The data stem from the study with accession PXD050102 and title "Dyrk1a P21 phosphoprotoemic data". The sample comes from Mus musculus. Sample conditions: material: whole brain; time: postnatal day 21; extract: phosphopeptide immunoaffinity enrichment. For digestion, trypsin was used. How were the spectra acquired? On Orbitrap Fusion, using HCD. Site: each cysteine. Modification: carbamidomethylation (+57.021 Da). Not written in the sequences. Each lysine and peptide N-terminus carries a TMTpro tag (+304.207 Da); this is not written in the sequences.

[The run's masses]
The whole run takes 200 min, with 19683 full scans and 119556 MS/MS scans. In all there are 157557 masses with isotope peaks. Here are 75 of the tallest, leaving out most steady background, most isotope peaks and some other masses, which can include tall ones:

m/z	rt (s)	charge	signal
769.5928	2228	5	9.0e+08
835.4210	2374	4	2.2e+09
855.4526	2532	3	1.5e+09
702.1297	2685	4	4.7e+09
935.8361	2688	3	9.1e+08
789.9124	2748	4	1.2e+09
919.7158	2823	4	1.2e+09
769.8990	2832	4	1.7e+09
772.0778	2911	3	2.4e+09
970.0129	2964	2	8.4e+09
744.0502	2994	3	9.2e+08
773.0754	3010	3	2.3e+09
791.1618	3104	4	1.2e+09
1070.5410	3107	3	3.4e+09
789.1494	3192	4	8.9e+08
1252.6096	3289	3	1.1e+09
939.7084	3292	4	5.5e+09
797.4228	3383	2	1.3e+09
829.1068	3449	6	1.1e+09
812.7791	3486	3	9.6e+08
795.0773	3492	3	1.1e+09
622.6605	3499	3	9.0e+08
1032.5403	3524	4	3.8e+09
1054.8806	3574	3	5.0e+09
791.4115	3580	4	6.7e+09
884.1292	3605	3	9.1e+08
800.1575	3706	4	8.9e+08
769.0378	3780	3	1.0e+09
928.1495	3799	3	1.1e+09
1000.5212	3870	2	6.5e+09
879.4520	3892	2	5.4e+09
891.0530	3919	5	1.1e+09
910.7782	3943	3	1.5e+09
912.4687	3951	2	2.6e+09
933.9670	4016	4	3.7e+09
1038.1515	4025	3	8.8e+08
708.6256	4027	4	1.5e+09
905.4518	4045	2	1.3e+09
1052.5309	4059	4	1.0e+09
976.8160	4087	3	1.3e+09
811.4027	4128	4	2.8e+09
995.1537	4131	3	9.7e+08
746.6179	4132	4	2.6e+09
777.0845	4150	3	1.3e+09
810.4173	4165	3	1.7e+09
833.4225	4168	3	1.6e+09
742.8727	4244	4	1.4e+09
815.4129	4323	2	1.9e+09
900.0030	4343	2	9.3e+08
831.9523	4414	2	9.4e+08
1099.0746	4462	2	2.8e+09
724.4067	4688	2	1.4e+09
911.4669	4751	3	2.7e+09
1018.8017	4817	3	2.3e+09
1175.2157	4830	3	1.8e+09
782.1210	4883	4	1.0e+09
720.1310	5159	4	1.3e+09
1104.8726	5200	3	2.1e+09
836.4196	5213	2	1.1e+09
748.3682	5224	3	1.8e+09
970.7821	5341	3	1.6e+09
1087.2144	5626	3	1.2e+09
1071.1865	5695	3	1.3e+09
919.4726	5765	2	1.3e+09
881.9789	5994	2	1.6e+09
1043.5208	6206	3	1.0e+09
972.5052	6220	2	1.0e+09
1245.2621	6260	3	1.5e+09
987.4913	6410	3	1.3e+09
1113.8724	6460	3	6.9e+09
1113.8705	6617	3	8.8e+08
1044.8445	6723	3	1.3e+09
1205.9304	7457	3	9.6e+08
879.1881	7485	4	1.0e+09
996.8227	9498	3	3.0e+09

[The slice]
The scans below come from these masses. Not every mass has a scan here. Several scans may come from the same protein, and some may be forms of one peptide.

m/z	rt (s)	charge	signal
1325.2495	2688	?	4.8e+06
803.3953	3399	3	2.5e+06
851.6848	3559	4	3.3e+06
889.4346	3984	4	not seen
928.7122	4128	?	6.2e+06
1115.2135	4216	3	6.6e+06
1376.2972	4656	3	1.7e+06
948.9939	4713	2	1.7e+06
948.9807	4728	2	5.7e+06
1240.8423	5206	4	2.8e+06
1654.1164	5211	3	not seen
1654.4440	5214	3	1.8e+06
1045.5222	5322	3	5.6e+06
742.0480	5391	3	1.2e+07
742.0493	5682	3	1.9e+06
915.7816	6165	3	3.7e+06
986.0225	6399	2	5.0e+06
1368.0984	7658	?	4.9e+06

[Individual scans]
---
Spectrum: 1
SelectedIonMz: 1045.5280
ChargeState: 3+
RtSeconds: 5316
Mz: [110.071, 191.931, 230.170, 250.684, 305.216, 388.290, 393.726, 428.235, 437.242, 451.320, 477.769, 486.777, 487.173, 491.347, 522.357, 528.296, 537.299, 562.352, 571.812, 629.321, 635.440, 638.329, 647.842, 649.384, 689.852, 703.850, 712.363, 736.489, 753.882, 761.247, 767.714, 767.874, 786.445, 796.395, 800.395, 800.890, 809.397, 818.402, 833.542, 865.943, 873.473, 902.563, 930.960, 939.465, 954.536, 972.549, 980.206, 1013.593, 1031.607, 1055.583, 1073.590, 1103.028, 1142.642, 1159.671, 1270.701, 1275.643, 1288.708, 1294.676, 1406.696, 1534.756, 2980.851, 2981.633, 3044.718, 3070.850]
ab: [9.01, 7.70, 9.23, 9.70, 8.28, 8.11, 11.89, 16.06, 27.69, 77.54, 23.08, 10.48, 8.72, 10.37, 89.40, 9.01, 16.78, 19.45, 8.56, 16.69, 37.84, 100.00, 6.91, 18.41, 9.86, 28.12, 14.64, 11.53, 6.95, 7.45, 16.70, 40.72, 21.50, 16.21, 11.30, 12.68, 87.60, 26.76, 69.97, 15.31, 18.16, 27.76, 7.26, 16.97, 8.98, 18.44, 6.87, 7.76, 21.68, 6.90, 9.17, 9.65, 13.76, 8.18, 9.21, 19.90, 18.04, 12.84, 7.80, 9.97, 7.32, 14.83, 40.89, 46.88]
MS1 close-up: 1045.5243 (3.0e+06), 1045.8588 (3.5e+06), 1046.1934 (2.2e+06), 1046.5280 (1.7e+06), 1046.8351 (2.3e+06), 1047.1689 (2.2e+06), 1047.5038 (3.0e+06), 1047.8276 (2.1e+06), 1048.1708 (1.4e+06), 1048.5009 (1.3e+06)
Best match: SGISHSVTSDMQTIEQES[+79.9663]PTLAK [99%]
Peak assignments: Imm-H (110.071) | intact tag (305.216) | b5++ (393.726) | b6-H2O++ (428.235) | b6++ (437.242) | y1 (451.320) | b7-H2O++ (477.769) | b7++ (486.777) | y2 (522.357) | b8-H2O++ (528.296) | b8++ (537.299) | b3 (562.352) | b9-H2O++ (571.812) | y8++ (629.321) | y3 (635.440) | b10++ (638.329) | b4 (649.384) | b11++ (703.850) | y4 (736.489) | b12++ (767.874) | b5 (786.445) | b13-H2O++ (809.397) | b13++ (818.402) | y5 (833.542) | b14-H2O++ (865.943) | b6 (873.473) | y6-H3PO4 (902.563) | b15-NH3++ (930.960) | b15++ (939.465) | b7-H2O (954.536) | b7 (972.549) | y7-H3PO4 (1031.607) | b8-H2O (1055.583) | b8 (1073.590) | y8-H3PO4 (1159.671) | b10 (1275.643) | y9-H3PO4 (1288.708) | b11 (1406.696) | b12 (1534.756)

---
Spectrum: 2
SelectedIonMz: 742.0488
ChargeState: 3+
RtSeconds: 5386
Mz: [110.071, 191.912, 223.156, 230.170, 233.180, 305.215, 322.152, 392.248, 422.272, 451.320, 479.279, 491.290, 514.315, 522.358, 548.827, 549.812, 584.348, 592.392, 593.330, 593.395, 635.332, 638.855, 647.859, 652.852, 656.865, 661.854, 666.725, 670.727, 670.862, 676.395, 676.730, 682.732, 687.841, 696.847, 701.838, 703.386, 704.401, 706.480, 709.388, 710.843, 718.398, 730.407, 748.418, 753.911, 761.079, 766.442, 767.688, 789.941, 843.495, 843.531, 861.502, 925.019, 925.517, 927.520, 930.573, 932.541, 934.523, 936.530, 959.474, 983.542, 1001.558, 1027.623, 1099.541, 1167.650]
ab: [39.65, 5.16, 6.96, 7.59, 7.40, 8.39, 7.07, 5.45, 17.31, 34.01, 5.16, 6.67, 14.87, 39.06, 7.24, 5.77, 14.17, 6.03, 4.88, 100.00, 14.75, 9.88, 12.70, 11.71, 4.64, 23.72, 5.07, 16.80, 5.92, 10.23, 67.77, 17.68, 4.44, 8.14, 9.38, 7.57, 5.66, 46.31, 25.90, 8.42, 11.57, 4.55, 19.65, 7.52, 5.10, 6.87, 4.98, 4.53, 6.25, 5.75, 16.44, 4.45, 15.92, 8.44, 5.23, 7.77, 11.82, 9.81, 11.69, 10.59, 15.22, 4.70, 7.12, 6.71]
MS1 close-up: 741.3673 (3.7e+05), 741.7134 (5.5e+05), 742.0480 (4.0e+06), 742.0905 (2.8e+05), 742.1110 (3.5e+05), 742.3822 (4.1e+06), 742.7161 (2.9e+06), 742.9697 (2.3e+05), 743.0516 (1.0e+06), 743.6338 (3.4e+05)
Best match: SSS[+79.9663]SLLAS[+79.9663]PSHIAAK [55%]; or SSSS[+79.9663]LLAS[+79.9663]PSHIAAK [40%]
Peak assignments, taking the likeliest candidate: Imm-H (110.071) | intact tag (305.215) | internal-PSH (322.152) | b1 (392.248) | y5++ (422.272) | y1 (451.320) | b2 (479.279) | y7++ (514.315) | y2 (522.358) | y8-H3PO4++ (548.827) | y9-H3PO4++ (584.348) | y3 (593.395) | b4-H3PO4 (635.332) | y4 (706.480) | prec-H3PO4+++ (709.388) | b11-H3PO4++ (710.843) | b5-H3PO4 (748.418) | y12++ (789.941) | y5 (843.531) | b6-H3PO4 (861.502) | y6 (930.573) | b7-H3PO4 (932.541) | b6 (959.474) | y7 (1027.623) | b8-H3PO4 (1099.541)

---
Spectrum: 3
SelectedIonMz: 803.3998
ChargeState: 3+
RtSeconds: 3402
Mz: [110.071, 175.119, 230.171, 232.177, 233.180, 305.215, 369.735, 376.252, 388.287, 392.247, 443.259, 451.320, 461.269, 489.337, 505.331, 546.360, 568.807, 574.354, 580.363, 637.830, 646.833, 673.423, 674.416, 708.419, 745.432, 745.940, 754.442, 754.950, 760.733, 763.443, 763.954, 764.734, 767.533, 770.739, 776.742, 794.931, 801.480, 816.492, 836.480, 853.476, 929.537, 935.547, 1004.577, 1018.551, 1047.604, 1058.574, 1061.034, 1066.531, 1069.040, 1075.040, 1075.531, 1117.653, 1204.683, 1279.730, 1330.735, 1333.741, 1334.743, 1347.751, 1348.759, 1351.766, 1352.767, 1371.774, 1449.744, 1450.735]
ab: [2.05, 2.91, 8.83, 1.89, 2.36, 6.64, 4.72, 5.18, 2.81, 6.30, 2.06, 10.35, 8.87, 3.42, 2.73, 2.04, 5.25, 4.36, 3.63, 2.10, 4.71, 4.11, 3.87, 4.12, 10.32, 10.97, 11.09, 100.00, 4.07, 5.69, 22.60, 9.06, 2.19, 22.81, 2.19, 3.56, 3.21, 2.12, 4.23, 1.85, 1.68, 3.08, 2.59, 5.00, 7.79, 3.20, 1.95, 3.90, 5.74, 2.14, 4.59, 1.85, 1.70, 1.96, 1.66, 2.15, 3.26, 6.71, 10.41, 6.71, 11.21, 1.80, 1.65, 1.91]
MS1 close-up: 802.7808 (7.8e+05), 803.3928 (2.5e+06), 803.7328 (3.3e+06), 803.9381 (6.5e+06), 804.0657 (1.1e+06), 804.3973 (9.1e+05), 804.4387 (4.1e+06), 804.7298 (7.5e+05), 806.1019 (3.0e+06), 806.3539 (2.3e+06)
Best match: ALGQAASDSS[+79.9663]GPEDMKR [60%]; or ALGQAASDS[+79.9663]SGPEDMKR [35%]
Peak assignments, taking the likeliest candidate: y1 (175.119) | intact tag (305.215) | y3++ (369.735) | b1 (376.252) | b2 (489.337) | b3 (546.360) | y7++ (568.807) | y9-H3PO4++ (646.833) | b4 (674.416) | prec-H3PO4+++ (770.739) | b6 (816.492) | b8 (1018.551)

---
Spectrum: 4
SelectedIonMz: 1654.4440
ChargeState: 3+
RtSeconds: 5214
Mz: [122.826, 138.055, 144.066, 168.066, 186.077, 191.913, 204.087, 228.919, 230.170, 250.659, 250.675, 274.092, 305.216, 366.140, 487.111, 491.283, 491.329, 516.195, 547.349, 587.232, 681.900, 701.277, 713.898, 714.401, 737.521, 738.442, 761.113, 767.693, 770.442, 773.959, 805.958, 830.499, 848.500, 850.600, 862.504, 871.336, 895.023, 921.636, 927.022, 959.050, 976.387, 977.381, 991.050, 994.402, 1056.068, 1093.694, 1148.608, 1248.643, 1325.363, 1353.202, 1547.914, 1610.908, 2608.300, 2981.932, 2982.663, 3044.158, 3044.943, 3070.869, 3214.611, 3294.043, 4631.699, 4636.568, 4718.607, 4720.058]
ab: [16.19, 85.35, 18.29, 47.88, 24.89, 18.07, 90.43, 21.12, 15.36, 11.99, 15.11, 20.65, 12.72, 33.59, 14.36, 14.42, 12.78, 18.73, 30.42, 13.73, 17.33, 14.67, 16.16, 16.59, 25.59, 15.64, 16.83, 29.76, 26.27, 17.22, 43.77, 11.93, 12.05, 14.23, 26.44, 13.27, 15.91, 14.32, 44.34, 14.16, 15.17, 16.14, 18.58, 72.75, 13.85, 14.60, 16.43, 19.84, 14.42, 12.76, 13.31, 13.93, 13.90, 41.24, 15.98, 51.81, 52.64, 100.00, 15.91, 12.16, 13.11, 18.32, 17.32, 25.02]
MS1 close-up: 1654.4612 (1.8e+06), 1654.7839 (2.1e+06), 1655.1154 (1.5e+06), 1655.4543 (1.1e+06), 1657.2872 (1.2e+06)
Best match: KLAGDM[+15.9949]GELALEGAEGQ[+0.9840]AEGS[+79.9663]TPDKEASSQPESSDANTSS [55%]; or KLAGDM[+15.9949]GELALEGAEGQAEGST[+79.9663]PDKEASSQPESSDANTSS selected as M+1 [10%]; or KLAGDM[+15.9949]GELALEGAEGQAEGSTPDKEAS[+79.9663]SQPESSDANTSS selected as M+1 [10%]; or KLAGDM[+15.9949]GELALEGAEGQAEGS[+79.9663]TPDKEASSQPESSDANTSS selected as M+1 [5%]
Peak assignments, taking the likeliest candidate: intact tag (305.216) | internal-PESSD (516.195) | b5++ (547.349) | internal-PESSDA (587.232) | b8++ (713.898) | b8++ iso1 (714.401) | b1 (737.521) | b9++ (770.442) | b10++ (805.958) | b2 (850.600) | b11++ (862.504) | b3 (921.636) | b12++ (927.022) | y10-H2O (976.387) | y10-NH3 (977.381) | b14++ (991.050) | y10 (994.402) | b5 (1093.694) | b17++ (1148.608) | b19++ (1248.643) | b10 (1610.908)

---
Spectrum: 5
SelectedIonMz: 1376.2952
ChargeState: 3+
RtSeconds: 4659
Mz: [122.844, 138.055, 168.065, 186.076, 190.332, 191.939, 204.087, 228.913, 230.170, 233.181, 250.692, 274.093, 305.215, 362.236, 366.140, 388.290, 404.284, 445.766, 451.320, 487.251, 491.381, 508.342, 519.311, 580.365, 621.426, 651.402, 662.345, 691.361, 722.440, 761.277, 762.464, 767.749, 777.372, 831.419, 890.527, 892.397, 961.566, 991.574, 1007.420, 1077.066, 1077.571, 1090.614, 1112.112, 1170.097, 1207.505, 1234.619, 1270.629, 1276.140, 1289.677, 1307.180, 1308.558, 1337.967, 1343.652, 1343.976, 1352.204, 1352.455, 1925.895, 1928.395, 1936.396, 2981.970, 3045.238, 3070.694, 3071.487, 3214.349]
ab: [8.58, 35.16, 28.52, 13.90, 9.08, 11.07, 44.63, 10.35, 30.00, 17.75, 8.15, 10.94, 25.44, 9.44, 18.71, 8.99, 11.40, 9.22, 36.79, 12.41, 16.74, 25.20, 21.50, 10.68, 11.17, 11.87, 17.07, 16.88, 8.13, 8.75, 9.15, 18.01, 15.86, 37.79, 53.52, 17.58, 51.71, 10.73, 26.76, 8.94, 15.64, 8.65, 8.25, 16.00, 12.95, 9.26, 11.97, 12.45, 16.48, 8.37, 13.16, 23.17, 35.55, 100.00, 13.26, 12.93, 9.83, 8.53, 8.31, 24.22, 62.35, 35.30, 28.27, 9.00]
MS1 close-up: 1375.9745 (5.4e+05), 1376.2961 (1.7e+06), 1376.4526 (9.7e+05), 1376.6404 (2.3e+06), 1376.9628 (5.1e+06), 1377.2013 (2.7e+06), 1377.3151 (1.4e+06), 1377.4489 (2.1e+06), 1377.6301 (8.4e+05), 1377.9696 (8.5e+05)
Best match: GGQDDDDAETGLT[+79.9663]EGEGEGEEEKEPENLGK [98%]
Peak assignments: intact tag (305.215) | b1 (362.236) | y1 (451.320) | y2 (508.342) | y3 (621.426) | b4 (662.345) | b5 (777.372) | b6 (892.397) | y6 (961.566) | b7 (1007.420) | y14++ (1077.066) | y14++ iso1 (1077.571) | y7 (1090.614) | y16++ (1170.097) | b9 (1207.505) | y17++ (1234.619) | y18-H3PO4++ (1276.140) | b10 (1308.558) | prec-H3PO4+++ (1343.652) | prec-H3PO4+++ iso1 (1343.976)

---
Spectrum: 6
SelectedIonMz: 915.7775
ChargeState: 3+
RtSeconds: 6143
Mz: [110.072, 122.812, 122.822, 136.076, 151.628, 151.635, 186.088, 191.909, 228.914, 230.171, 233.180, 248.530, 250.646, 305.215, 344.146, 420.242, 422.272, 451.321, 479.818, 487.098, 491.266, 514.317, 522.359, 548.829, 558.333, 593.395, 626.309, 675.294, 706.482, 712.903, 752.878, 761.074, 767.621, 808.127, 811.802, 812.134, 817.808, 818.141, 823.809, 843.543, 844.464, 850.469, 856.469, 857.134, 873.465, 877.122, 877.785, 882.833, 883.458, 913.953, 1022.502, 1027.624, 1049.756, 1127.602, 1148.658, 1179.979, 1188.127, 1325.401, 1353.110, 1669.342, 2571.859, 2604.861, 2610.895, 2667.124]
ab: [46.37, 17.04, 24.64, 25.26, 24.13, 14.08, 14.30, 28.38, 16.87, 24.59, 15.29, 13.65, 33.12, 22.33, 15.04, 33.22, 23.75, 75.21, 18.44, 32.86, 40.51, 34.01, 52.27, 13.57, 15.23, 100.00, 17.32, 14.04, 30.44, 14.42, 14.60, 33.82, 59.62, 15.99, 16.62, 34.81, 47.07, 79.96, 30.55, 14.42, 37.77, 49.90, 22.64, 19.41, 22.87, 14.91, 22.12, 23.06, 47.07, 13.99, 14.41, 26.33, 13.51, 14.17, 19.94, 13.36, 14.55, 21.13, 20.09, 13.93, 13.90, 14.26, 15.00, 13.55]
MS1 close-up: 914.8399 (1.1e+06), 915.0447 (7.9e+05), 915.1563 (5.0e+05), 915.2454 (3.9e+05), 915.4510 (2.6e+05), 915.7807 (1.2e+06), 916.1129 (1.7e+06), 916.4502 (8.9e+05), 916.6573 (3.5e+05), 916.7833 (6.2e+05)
Best match: DLGRS[+79.9663]SS[+79.9663]SLLAS[+79.9663]PSHIAAK [15%]; or DLGRS[+79.9663]SSS[+79.9663]LLAS[+79.9663]PSHIAAK [10%]; or DLGRS[+79.9663]S[+79.9663]SSLLAS[+79.9663]PSHIAAK [10%]; or DLGRSS[+79.9663]S[+79.9663]SLLAS[+79.9663]PSHIAAK [10%]
Peak assignments, taking the likeliest candidate: Imm-H (110.072) | intact tag (305.215) | b1 (420.242) | y5++ (422.272) | y1 (451.321) | y7++ (514.317) | y2 (522.359) | y8-H3PO4++ (548.829) | y3 (593.395) | b9-H2O++ (675.294) | y4 (706.482) | y5 (843.543) | y7 (1027.624)

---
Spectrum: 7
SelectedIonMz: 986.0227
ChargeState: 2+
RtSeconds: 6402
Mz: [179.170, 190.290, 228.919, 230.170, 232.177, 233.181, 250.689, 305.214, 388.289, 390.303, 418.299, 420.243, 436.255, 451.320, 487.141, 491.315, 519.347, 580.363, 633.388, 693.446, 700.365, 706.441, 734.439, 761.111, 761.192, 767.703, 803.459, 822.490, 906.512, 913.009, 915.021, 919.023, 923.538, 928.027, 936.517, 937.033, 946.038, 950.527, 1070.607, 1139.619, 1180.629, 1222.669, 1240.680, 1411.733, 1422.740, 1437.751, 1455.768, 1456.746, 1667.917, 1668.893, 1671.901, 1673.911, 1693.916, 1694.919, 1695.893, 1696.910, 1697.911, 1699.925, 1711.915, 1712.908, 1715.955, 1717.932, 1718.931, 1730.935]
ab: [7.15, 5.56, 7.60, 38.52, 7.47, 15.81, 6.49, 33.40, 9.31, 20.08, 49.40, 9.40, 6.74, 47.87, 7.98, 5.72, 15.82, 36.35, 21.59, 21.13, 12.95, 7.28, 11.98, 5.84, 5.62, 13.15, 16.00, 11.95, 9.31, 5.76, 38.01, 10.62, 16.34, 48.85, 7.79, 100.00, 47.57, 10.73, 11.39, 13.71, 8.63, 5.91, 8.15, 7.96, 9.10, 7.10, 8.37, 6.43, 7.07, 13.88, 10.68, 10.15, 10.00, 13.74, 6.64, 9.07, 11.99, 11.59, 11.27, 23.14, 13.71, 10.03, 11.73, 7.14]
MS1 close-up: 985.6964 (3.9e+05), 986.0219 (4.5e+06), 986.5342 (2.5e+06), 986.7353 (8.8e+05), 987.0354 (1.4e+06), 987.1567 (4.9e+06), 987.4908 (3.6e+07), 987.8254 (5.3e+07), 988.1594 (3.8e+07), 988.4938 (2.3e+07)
Best match: LTNTS[+79.9663]FTEIEK [99%]
Peak assignments: intact tag (305.214) | a1 (390.303) | b1 (418.299) | y1 (451.320) | b2 (519.347) | y2 (580.363) | b3 (633.388) | y3 (693.446) | a4 (706.441) | b4 (734.439) | b5-H3PO4 (803.459) | y4 (822.490) | y5-NH3 (906.512) | y5 (923.538) | prec-H3PO4++ (937.033) | b6-H3PO4 (950.527) | y6 (1070.607) | y7-H3PO4 (1139.619) | b8-H3PO4 (1180.629) | y8-H3PO4 (1240.680) | b10-H3PO4 (1422.740) | y10-H3PO4 (1455.768)

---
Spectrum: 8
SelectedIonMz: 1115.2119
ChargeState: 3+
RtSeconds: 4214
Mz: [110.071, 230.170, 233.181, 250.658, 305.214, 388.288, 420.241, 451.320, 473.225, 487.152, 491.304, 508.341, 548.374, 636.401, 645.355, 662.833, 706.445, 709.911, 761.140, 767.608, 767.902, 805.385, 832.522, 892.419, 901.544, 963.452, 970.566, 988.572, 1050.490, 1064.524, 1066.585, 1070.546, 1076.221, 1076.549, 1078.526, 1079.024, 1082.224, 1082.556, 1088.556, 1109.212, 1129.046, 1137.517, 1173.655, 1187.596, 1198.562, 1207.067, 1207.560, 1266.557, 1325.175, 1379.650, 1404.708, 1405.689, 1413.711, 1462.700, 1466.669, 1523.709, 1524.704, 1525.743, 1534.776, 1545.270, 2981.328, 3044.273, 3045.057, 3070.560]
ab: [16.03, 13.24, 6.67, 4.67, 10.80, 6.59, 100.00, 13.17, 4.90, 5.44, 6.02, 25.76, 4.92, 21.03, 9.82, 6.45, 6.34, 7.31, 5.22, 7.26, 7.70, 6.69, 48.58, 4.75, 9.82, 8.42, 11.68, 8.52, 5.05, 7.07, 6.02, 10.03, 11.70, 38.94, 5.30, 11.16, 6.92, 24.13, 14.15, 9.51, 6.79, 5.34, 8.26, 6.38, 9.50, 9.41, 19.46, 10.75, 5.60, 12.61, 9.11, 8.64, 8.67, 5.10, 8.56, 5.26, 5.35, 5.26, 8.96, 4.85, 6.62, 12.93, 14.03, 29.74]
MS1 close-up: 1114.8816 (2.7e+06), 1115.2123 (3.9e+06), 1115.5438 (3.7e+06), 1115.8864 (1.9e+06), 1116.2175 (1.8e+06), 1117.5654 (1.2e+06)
Best match: DPQCSASSELSGPSTPLHTSS[+79.9663]PVQGK selected as M+1 [95%]
Peak assignments: Imm-H (110.071) | intact tag (305.214) | b1 (420.241) | y1 (451.320) | y2 (508.341) | y3 (636.401) | b3 (645.355) | y9++ (662.833) | y11++ (767.902) | b4 (805.385) | y5 (832.522) | b5 (892.419) | y6-H3PO4 (901.544) | b6 (963.452) | y7-H3PO4 (988.572) | b7 (1050.490) | b18++ (1078.526) | b18++ iso1 (1079.024) | prec-H3PO4+++ (1082.224) | prec-H3PO4+++ iso1 (1082.556) | prec-NH3+++ (1109.212) | b19++ (1129.046) | b8 (1137.517) | y8 (1187.596) | b21-H3PO4++ (1207.067) | b21-H3PO4++ iso1 (1207.560) | b9 (1266.557) | b10 (1379.650) | b11 (1466.669) | b12 (1523.709) | b12 iso1 (1524.704) | y11 (1534.776)

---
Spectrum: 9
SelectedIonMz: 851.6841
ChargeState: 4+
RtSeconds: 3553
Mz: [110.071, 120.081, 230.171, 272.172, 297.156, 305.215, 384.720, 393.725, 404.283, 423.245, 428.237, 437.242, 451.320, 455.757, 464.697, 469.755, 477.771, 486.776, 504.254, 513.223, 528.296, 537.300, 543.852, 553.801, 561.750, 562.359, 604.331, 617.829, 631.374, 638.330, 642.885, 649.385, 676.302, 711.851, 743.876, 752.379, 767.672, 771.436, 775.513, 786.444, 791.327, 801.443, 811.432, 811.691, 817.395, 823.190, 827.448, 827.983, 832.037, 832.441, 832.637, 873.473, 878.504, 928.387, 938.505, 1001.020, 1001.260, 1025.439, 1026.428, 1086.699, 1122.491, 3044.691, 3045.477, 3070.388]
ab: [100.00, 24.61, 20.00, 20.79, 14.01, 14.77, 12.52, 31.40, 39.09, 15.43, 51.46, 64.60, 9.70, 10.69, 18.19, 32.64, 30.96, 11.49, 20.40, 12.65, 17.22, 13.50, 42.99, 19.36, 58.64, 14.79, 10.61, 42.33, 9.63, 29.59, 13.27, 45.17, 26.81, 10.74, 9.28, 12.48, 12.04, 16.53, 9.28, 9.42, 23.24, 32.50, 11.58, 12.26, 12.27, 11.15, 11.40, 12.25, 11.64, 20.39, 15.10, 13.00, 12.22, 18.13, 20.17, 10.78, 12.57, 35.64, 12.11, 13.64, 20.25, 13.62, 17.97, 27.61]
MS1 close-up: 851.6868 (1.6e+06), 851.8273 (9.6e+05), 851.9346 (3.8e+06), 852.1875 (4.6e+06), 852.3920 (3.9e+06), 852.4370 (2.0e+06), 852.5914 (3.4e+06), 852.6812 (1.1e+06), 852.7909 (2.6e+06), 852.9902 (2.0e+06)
Relative to scan 1, this peptide measures about 269.15 Da heavier. Recurring here: scan 1's b4, b5, b5++, b6, b6++, b7++, b8++ and b10++.
Best match: SGISHSVTSDM[+15.9949]QTIEQES[+79.9663]PTLAKPR [99%]
Peak assignments: Imm-H (110.071) | y2 (272.172) | intact tag (305.215) | b5-H2O++ (384.720) | b5++ (393.725) | b6-H2O++ (428.237) | b6++ (437.242) | b7-H2O++ (477.771) | b7++ (486.776) | b8-H2O++ (528.296) | b8++ (537.300) | y7++ (543.852) | b4-H2O (631.374) | b10++ (638.330) | y9-H3PO4++ (642.885) | b4 (649.385) | b11++ (711.851) | y11-H3PO4++ (771.436) | y4 (775.513) | b5 (786.444) | b13-H2O++ (817.395) | y12-H3PO4++ (827.983) | b6 (873.473) | y13-H3PO4++ (878.504) | y7 (1086.699)

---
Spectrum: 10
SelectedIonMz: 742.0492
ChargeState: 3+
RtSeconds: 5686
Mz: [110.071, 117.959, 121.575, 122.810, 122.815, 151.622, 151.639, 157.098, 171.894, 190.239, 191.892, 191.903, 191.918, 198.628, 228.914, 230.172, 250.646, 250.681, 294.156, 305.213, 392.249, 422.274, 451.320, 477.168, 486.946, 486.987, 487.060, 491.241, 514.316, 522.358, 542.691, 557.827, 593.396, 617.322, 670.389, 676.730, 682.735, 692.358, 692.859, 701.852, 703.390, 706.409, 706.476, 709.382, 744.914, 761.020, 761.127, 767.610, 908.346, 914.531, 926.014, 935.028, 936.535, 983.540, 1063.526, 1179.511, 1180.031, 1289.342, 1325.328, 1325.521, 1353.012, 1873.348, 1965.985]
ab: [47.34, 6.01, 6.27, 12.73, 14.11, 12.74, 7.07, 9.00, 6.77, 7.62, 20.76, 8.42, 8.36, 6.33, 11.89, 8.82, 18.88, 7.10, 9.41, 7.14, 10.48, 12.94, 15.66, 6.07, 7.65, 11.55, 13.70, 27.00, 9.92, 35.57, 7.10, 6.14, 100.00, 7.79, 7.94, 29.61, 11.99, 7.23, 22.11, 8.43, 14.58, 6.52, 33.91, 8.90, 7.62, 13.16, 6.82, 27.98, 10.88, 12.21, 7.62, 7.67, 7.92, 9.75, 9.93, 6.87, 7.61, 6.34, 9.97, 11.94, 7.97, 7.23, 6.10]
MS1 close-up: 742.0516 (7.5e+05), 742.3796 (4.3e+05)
Best match: SS[+79.9663]S[+79.9663]SLLASPSHIAAK [60%]; or SS[+79.9663]SS[+79.9663]LLASPSHIAAK [15%]; or SSS[+79.9663]S[+79.9663]LLASPSHIAAK [15%]
Peak assignments, taking the likeliest candidate: Imm-H (110.071) | intact tag (305.213) | b1 (392.249) | y5++ (422.274) | y1 (451.320) | y7++ (514.316) | y2 (522.358) | y8++ (557.827) | y3 (593.396) | y4 (706.476) | prec-H3PO4+++ (709.382) | b5-H2O (908.346) | b8-H2O (1179.511)

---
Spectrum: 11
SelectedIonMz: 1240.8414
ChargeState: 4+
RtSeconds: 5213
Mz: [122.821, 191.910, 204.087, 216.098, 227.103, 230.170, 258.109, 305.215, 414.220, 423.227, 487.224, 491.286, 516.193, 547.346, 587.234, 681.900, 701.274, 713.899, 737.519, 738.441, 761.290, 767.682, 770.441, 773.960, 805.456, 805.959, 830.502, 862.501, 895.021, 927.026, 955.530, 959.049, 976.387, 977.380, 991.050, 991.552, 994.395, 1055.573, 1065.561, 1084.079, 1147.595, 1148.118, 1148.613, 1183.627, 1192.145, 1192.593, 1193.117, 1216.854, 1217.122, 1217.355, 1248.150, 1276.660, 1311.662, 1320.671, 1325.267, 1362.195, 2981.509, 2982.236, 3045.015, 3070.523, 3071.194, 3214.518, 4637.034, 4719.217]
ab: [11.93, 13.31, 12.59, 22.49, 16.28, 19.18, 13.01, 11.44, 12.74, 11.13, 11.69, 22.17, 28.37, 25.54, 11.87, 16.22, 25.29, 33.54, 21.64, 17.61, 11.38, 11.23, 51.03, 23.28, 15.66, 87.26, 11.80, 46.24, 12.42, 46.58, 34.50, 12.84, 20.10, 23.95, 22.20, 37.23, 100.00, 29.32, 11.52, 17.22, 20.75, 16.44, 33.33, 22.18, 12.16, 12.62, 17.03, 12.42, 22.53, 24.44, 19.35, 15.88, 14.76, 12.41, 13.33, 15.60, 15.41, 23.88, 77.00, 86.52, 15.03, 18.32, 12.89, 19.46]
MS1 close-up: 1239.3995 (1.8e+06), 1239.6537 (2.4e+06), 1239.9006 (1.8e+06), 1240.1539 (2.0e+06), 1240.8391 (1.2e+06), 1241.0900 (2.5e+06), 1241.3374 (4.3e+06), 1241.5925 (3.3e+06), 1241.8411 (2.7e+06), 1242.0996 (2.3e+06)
Best match: KLAGDM[+15.9949]GELALEGAEGQAEGST[+79.9663]PDKEASSQPESSDANTSS [40%]; or KLAGDM[+15.9949]GELALEGAEGQAEGSTPDKEAS[+79.9663]SQPESSDANTSS [20%]; or KLAGDM[+15.9949]GELALEGAEGQAEGS[+79.9663]TPDKEASSQPESSDANTSS [15%]; or KLAGDM[+15.9949]GELALEGAEGQAEGSTPDKEASS[+79.9663]QPESSDANTSS [10%]
Peak assignments, taking the likeliest candidate: internal-SQ (216.098) | internal-PE (227.103) | internal-EGA (258.109) | intact tag (305.215) | internal-PESSD (516.193) | b5++ (547.346) | internal-PESSDA (587.234) | b8++ (713.899) | b1 (737.519) | b9++ (770.441) | b10++ (805.959) | b11++ (862.501) | b12++ (927.026) | b13++ (955.530) | y10-H2O (976.387) | y10-NH3 (977.380) | b14++ (991.050) | b14++ iso1 (991.552) | y10 (994.395) | b15++ (1055.573) | b16++ (1084.079) | b17++ (1148.118) | b17++ iso1 (1148.613) | b18++ (1183.627) | b19++ (1248.150) | b20++ (1276.660) | b21-NH3++ (1311.662)

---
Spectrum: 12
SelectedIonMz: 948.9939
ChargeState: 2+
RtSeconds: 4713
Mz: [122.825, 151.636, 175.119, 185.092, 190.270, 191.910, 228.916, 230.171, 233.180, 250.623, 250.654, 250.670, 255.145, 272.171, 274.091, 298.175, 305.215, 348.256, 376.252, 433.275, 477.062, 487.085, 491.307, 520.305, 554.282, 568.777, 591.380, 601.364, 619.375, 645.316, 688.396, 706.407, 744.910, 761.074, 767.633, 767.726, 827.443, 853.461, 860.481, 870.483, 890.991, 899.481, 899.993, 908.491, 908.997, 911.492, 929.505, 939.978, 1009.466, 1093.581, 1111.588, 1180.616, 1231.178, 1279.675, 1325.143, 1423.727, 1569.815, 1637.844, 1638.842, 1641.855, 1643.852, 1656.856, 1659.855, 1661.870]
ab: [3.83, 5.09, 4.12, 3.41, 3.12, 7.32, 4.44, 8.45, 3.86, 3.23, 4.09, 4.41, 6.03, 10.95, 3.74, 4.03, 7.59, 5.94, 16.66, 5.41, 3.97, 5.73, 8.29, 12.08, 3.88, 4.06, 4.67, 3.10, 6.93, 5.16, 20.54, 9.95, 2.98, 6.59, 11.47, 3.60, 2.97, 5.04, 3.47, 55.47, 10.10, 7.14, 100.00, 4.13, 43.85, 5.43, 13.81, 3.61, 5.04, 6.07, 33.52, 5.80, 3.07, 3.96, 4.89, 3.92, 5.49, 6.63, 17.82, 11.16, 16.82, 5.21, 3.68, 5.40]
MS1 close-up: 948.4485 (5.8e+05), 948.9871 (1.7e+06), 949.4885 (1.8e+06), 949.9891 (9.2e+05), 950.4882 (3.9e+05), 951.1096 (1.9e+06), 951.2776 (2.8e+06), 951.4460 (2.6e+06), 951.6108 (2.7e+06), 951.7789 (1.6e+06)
Best match: AGSVSPGS[+79.9663]PPYLQPR [65%]; or AGSVS[+79.9663]PGSPPYLQPR [25%]
Peak assignments, taking the likeliest candidate: y1 (175.119) | internal-SP (185.092) | y2-NH3 (255.145) | y2 (272.171) | intact tag (305.215) | a1 (348.256) | b1 (376.252) | b2 (433.275) | b3 (520.305) | a4 (591.380) | b4-H2O (601.364) | b4 (619.375) | b5-H2O (688.396) | b5 (706.407) | y7-NH3 (853.461) | b7 (860.481) | y7 (870.483) | prec-H3PO4++ (899.993) | b8-H3PO4 (929.505) | prec-H2O++ (939.978) | b8-H2O (1009.466) | y10-H3PO4 (1093.581) | y11-H3PO4 (1180.616) | y12-H3PO4 (1279.675) | y14-H3PO4 (1423.727)

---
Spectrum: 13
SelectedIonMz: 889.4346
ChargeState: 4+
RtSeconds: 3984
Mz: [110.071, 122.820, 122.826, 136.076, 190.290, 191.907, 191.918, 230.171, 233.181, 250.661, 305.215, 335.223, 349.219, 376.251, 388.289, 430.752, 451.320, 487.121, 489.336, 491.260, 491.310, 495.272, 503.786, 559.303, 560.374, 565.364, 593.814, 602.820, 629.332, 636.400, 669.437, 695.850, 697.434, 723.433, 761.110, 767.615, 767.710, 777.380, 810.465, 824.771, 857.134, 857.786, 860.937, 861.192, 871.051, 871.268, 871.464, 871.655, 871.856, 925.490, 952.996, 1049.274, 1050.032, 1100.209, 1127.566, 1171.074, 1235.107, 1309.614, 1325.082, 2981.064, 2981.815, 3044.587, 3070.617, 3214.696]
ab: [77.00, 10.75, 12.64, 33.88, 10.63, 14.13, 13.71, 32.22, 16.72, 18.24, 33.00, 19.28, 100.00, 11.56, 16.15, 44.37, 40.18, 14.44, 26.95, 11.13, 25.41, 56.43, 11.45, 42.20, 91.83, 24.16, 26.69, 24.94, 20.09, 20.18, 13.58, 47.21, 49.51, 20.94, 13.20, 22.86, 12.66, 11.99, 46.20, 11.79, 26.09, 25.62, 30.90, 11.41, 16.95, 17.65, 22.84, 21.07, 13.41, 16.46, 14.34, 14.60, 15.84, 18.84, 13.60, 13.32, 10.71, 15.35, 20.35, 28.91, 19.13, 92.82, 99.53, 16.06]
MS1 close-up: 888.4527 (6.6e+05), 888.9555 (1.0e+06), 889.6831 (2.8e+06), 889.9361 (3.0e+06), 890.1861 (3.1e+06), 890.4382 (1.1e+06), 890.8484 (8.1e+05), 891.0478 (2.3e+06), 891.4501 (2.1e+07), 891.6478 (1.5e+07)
Best match: AIAHYEQSADYY[+79.9663]KGEESNSSANK [55%]; or AIAHYEQSADYYKGEES[+79.9663]NSSANK [35%]; or AIAHYEQSADY[+79.9663]YKGEESNSSANK [5%]
Peak assignments, taking the likeliest candidate: Imm-H (110.071) | Imm-Y (136.076) | intact tag (305.215) | b4++ (349.219) | b1 (376.251) | b5++ (430.752) | y1 (451.320) | b2 (489.336) | b6++ (495.272) | b7++ (559.303) | b3 (560.374) | y2 (565.364) | b8-H2O++ (593.814) | b8++ (602.820) | b9-H2O++ (629.332) | y3 (636.400) | a4 (669.437) | b10++ (695.850) | b4 (697.434) | y4 (723.433) | b11++ (777.380) | y5 (810.465) | y11-NH3++ (871.464) | y10-NH3 (1309.614)

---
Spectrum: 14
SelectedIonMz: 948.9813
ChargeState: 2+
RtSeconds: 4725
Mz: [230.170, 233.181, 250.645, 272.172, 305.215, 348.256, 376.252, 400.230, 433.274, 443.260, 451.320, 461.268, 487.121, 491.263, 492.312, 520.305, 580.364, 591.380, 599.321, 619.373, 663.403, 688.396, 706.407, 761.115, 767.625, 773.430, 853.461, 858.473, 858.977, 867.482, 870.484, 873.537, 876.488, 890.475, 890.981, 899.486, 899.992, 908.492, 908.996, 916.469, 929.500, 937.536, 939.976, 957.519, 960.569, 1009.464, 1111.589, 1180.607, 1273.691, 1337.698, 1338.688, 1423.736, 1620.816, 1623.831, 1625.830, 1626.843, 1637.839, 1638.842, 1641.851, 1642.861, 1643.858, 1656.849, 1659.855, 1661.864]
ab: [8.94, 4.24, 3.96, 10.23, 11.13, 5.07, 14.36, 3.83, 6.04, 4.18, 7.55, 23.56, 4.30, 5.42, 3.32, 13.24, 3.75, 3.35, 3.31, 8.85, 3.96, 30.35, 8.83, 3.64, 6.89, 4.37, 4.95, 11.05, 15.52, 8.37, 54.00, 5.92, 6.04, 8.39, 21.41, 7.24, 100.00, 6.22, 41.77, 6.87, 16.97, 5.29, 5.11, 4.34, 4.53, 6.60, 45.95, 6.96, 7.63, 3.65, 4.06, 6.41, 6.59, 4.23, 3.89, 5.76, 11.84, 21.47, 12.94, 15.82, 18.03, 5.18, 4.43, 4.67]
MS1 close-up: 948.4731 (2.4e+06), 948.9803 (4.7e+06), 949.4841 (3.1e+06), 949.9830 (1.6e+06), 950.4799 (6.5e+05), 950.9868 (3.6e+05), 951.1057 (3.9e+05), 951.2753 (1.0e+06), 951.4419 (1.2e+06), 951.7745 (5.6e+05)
Best match: AGSVS[+79.9663]PGSPPYLQPR [99%]
Peak assignments: y2 (272.172) | intact tag (305.215) | a1 (348.256) | b1 (376.252) | y3 (400.230) | b2 (433.274) | a3 (492.312) | b3 (520.305) | a4 (591.380) | internal-PPYLQ (599.321) | b4 (619.373) | b5-H3PO4 (688.396) | y6 (773.430) | y7-NH3 (853.461) | y7 (870.484) | prec-H3PO4++ (899.992) | b8-H3PO4 (929.500) | prec-H2O++ (939.976) | y8 (957.519) | b8-H2O (1009.464) | y10 (1111.589) | y11-H3PO4 (1180.607) | y14-H3PO4 (1423.736)

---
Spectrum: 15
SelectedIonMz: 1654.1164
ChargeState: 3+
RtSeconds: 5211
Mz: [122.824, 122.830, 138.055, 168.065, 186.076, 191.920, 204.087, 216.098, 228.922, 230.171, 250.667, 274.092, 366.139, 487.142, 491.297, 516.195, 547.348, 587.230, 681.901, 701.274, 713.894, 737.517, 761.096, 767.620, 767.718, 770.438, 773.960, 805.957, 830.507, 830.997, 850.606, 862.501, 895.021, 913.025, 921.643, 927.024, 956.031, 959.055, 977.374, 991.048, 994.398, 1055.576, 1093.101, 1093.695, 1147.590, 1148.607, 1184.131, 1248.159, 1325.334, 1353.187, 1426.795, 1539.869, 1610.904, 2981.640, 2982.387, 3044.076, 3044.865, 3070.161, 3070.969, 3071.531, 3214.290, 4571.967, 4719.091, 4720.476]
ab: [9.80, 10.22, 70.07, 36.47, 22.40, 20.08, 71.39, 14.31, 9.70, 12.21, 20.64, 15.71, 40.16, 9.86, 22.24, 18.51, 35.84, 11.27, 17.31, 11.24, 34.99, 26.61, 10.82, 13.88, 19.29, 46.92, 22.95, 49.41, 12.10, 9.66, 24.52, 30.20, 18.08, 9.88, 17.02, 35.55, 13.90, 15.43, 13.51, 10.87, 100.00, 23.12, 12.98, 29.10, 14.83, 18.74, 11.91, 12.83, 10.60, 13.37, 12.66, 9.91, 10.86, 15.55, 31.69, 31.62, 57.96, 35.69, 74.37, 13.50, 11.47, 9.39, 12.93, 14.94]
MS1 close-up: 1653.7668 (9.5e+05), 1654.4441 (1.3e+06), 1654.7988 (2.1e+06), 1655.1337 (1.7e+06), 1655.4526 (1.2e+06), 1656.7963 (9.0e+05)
Best match: KLAGDM[+15.9949]GELALEGAEGQAEGST[+79.9663]PDKEASSQPESSDANTSS [30%]; or KLAGDM[+15.9949]GELALEGAEGQAEGSTPDKEAS[+79.9663]SQPESSDANTSS [25%]; or KLAGDM[+15.9949]GELALEGAEGQAEGS[+79.9663]TPDKEASSQPESSDANTSS [15%]; or KLAGDM[+15.9949]GELALEGAEGQAEGSTPDKEASS[+79.9663]QPESSDANTSS [15%]
Peak assignments, taking the likeliest candidate: internal-PESSD (516.195) | b5++ (547.348) | internal-PESSDA (587.230) | b8++ (713.894) | b1 (737.517) | b9++ (770.438) | b10++ (805.957) | b2 (850.606) | b11++ (862.501) | b3 (921.643) | b12++ (927.024) | y10-NH3 (977.374) | b14++ (991.048) | y10 (994.398) | b15++ (1055.576) | b5 (1093.695) | b19++ (1248.159) | b8 (1426.795) | b9 (1539.869) | b10 (1610.904)

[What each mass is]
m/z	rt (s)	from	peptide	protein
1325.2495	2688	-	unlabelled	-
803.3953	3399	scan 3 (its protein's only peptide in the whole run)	ALGQAASDSS[+79.9663]GPEDMKR (site uncertain)	Nomo1 (rests on one peptide)
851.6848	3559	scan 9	SGISHSVTSDM[+15.9949]QTIEQES[+79.9663]PTLAKPR	Arfgap3
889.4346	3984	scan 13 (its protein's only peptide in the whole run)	AIAHYEQSADYY[+79.9663]KGEESNSSANK (site uncertain)	Napb (or a close relative) (rests on one peptide)
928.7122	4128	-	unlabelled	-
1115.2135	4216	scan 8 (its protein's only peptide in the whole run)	DPQCSASSELSGPSTPLHTSS[+79.9663]PVQGK selected as M+1	Tns2 (rests on one peptide)
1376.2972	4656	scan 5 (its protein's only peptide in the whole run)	GGQDDDDAETGLT[+79.9663]EGEGEGEEEKEPENLGK	Syt2 (rests on one peptide)
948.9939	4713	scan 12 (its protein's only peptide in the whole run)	AGSVSPGS[+79.9663]PPYLQPR (site uncertain)	Tns2 (rests on one peptide)
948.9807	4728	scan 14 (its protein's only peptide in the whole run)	AGSVS[+79.9663]PGSPPYLQPR	Tns2 (rests on one peptide)
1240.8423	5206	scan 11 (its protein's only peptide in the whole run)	KLAGDM[+15.9949]GELALEGAEGQAEGST[+79.9663]PDKEASSQPESSDANTSS (site uncertain)	Pkig (rests on one peptide)
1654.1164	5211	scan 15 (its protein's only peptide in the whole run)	KLAGDM[+15.9949]GELALEGAEGQAEGST[+79.9663]PDKEASSQPESSDANTSS (site uncertain)	Pkig (rests on one peptide)
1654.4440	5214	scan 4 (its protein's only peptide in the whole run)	KLAGDM[+15.9949]GELALEGAEGQ[+0.9840]AEGS[+79.9663]TPDKEASSQPESSDANTSS (modification uncertain)	Pkig (rests on one peptide)
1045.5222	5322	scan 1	SGISHSVTSDMQTIEQES[+79.9663]PTLAK	Arfgap3
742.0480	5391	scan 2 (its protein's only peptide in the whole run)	SSS[+79.9663]SLLAS[+79.9663]PSHIAAK (site uncertain)	Esyt2 (rests on one peptide)
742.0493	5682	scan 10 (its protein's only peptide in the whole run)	SS[+79.9663]S[+79.9663]SLLASPSHIAAK (site uncertain)	Esyt2 (rests on one peptide)
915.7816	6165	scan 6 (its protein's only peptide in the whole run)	DLGRS[+79.9663]SS[+79.9663]SLLAS[+79.9663]PSHIAAK (only a guess)	Esyt2, if the peptide is right (rests on one peptide)
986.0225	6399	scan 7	LTNTS[+79.9663]FTEIEK	Arfgap3
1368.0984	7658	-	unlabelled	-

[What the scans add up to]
- Scans 1, 7 and 9: 3 peptides of ADP-ribosylation factor GTPase-activating protein 3 (Arfgap3, Q9D8S3). These scans cover residues 237-247 and 314-338 of its 523 residues.
- Scans 8, 12 and 14: 2 peptides of Tensin-2 (Tns2, Q8CGB6). These scans cover residues 828-842 and 895-920 of its 1400 residues.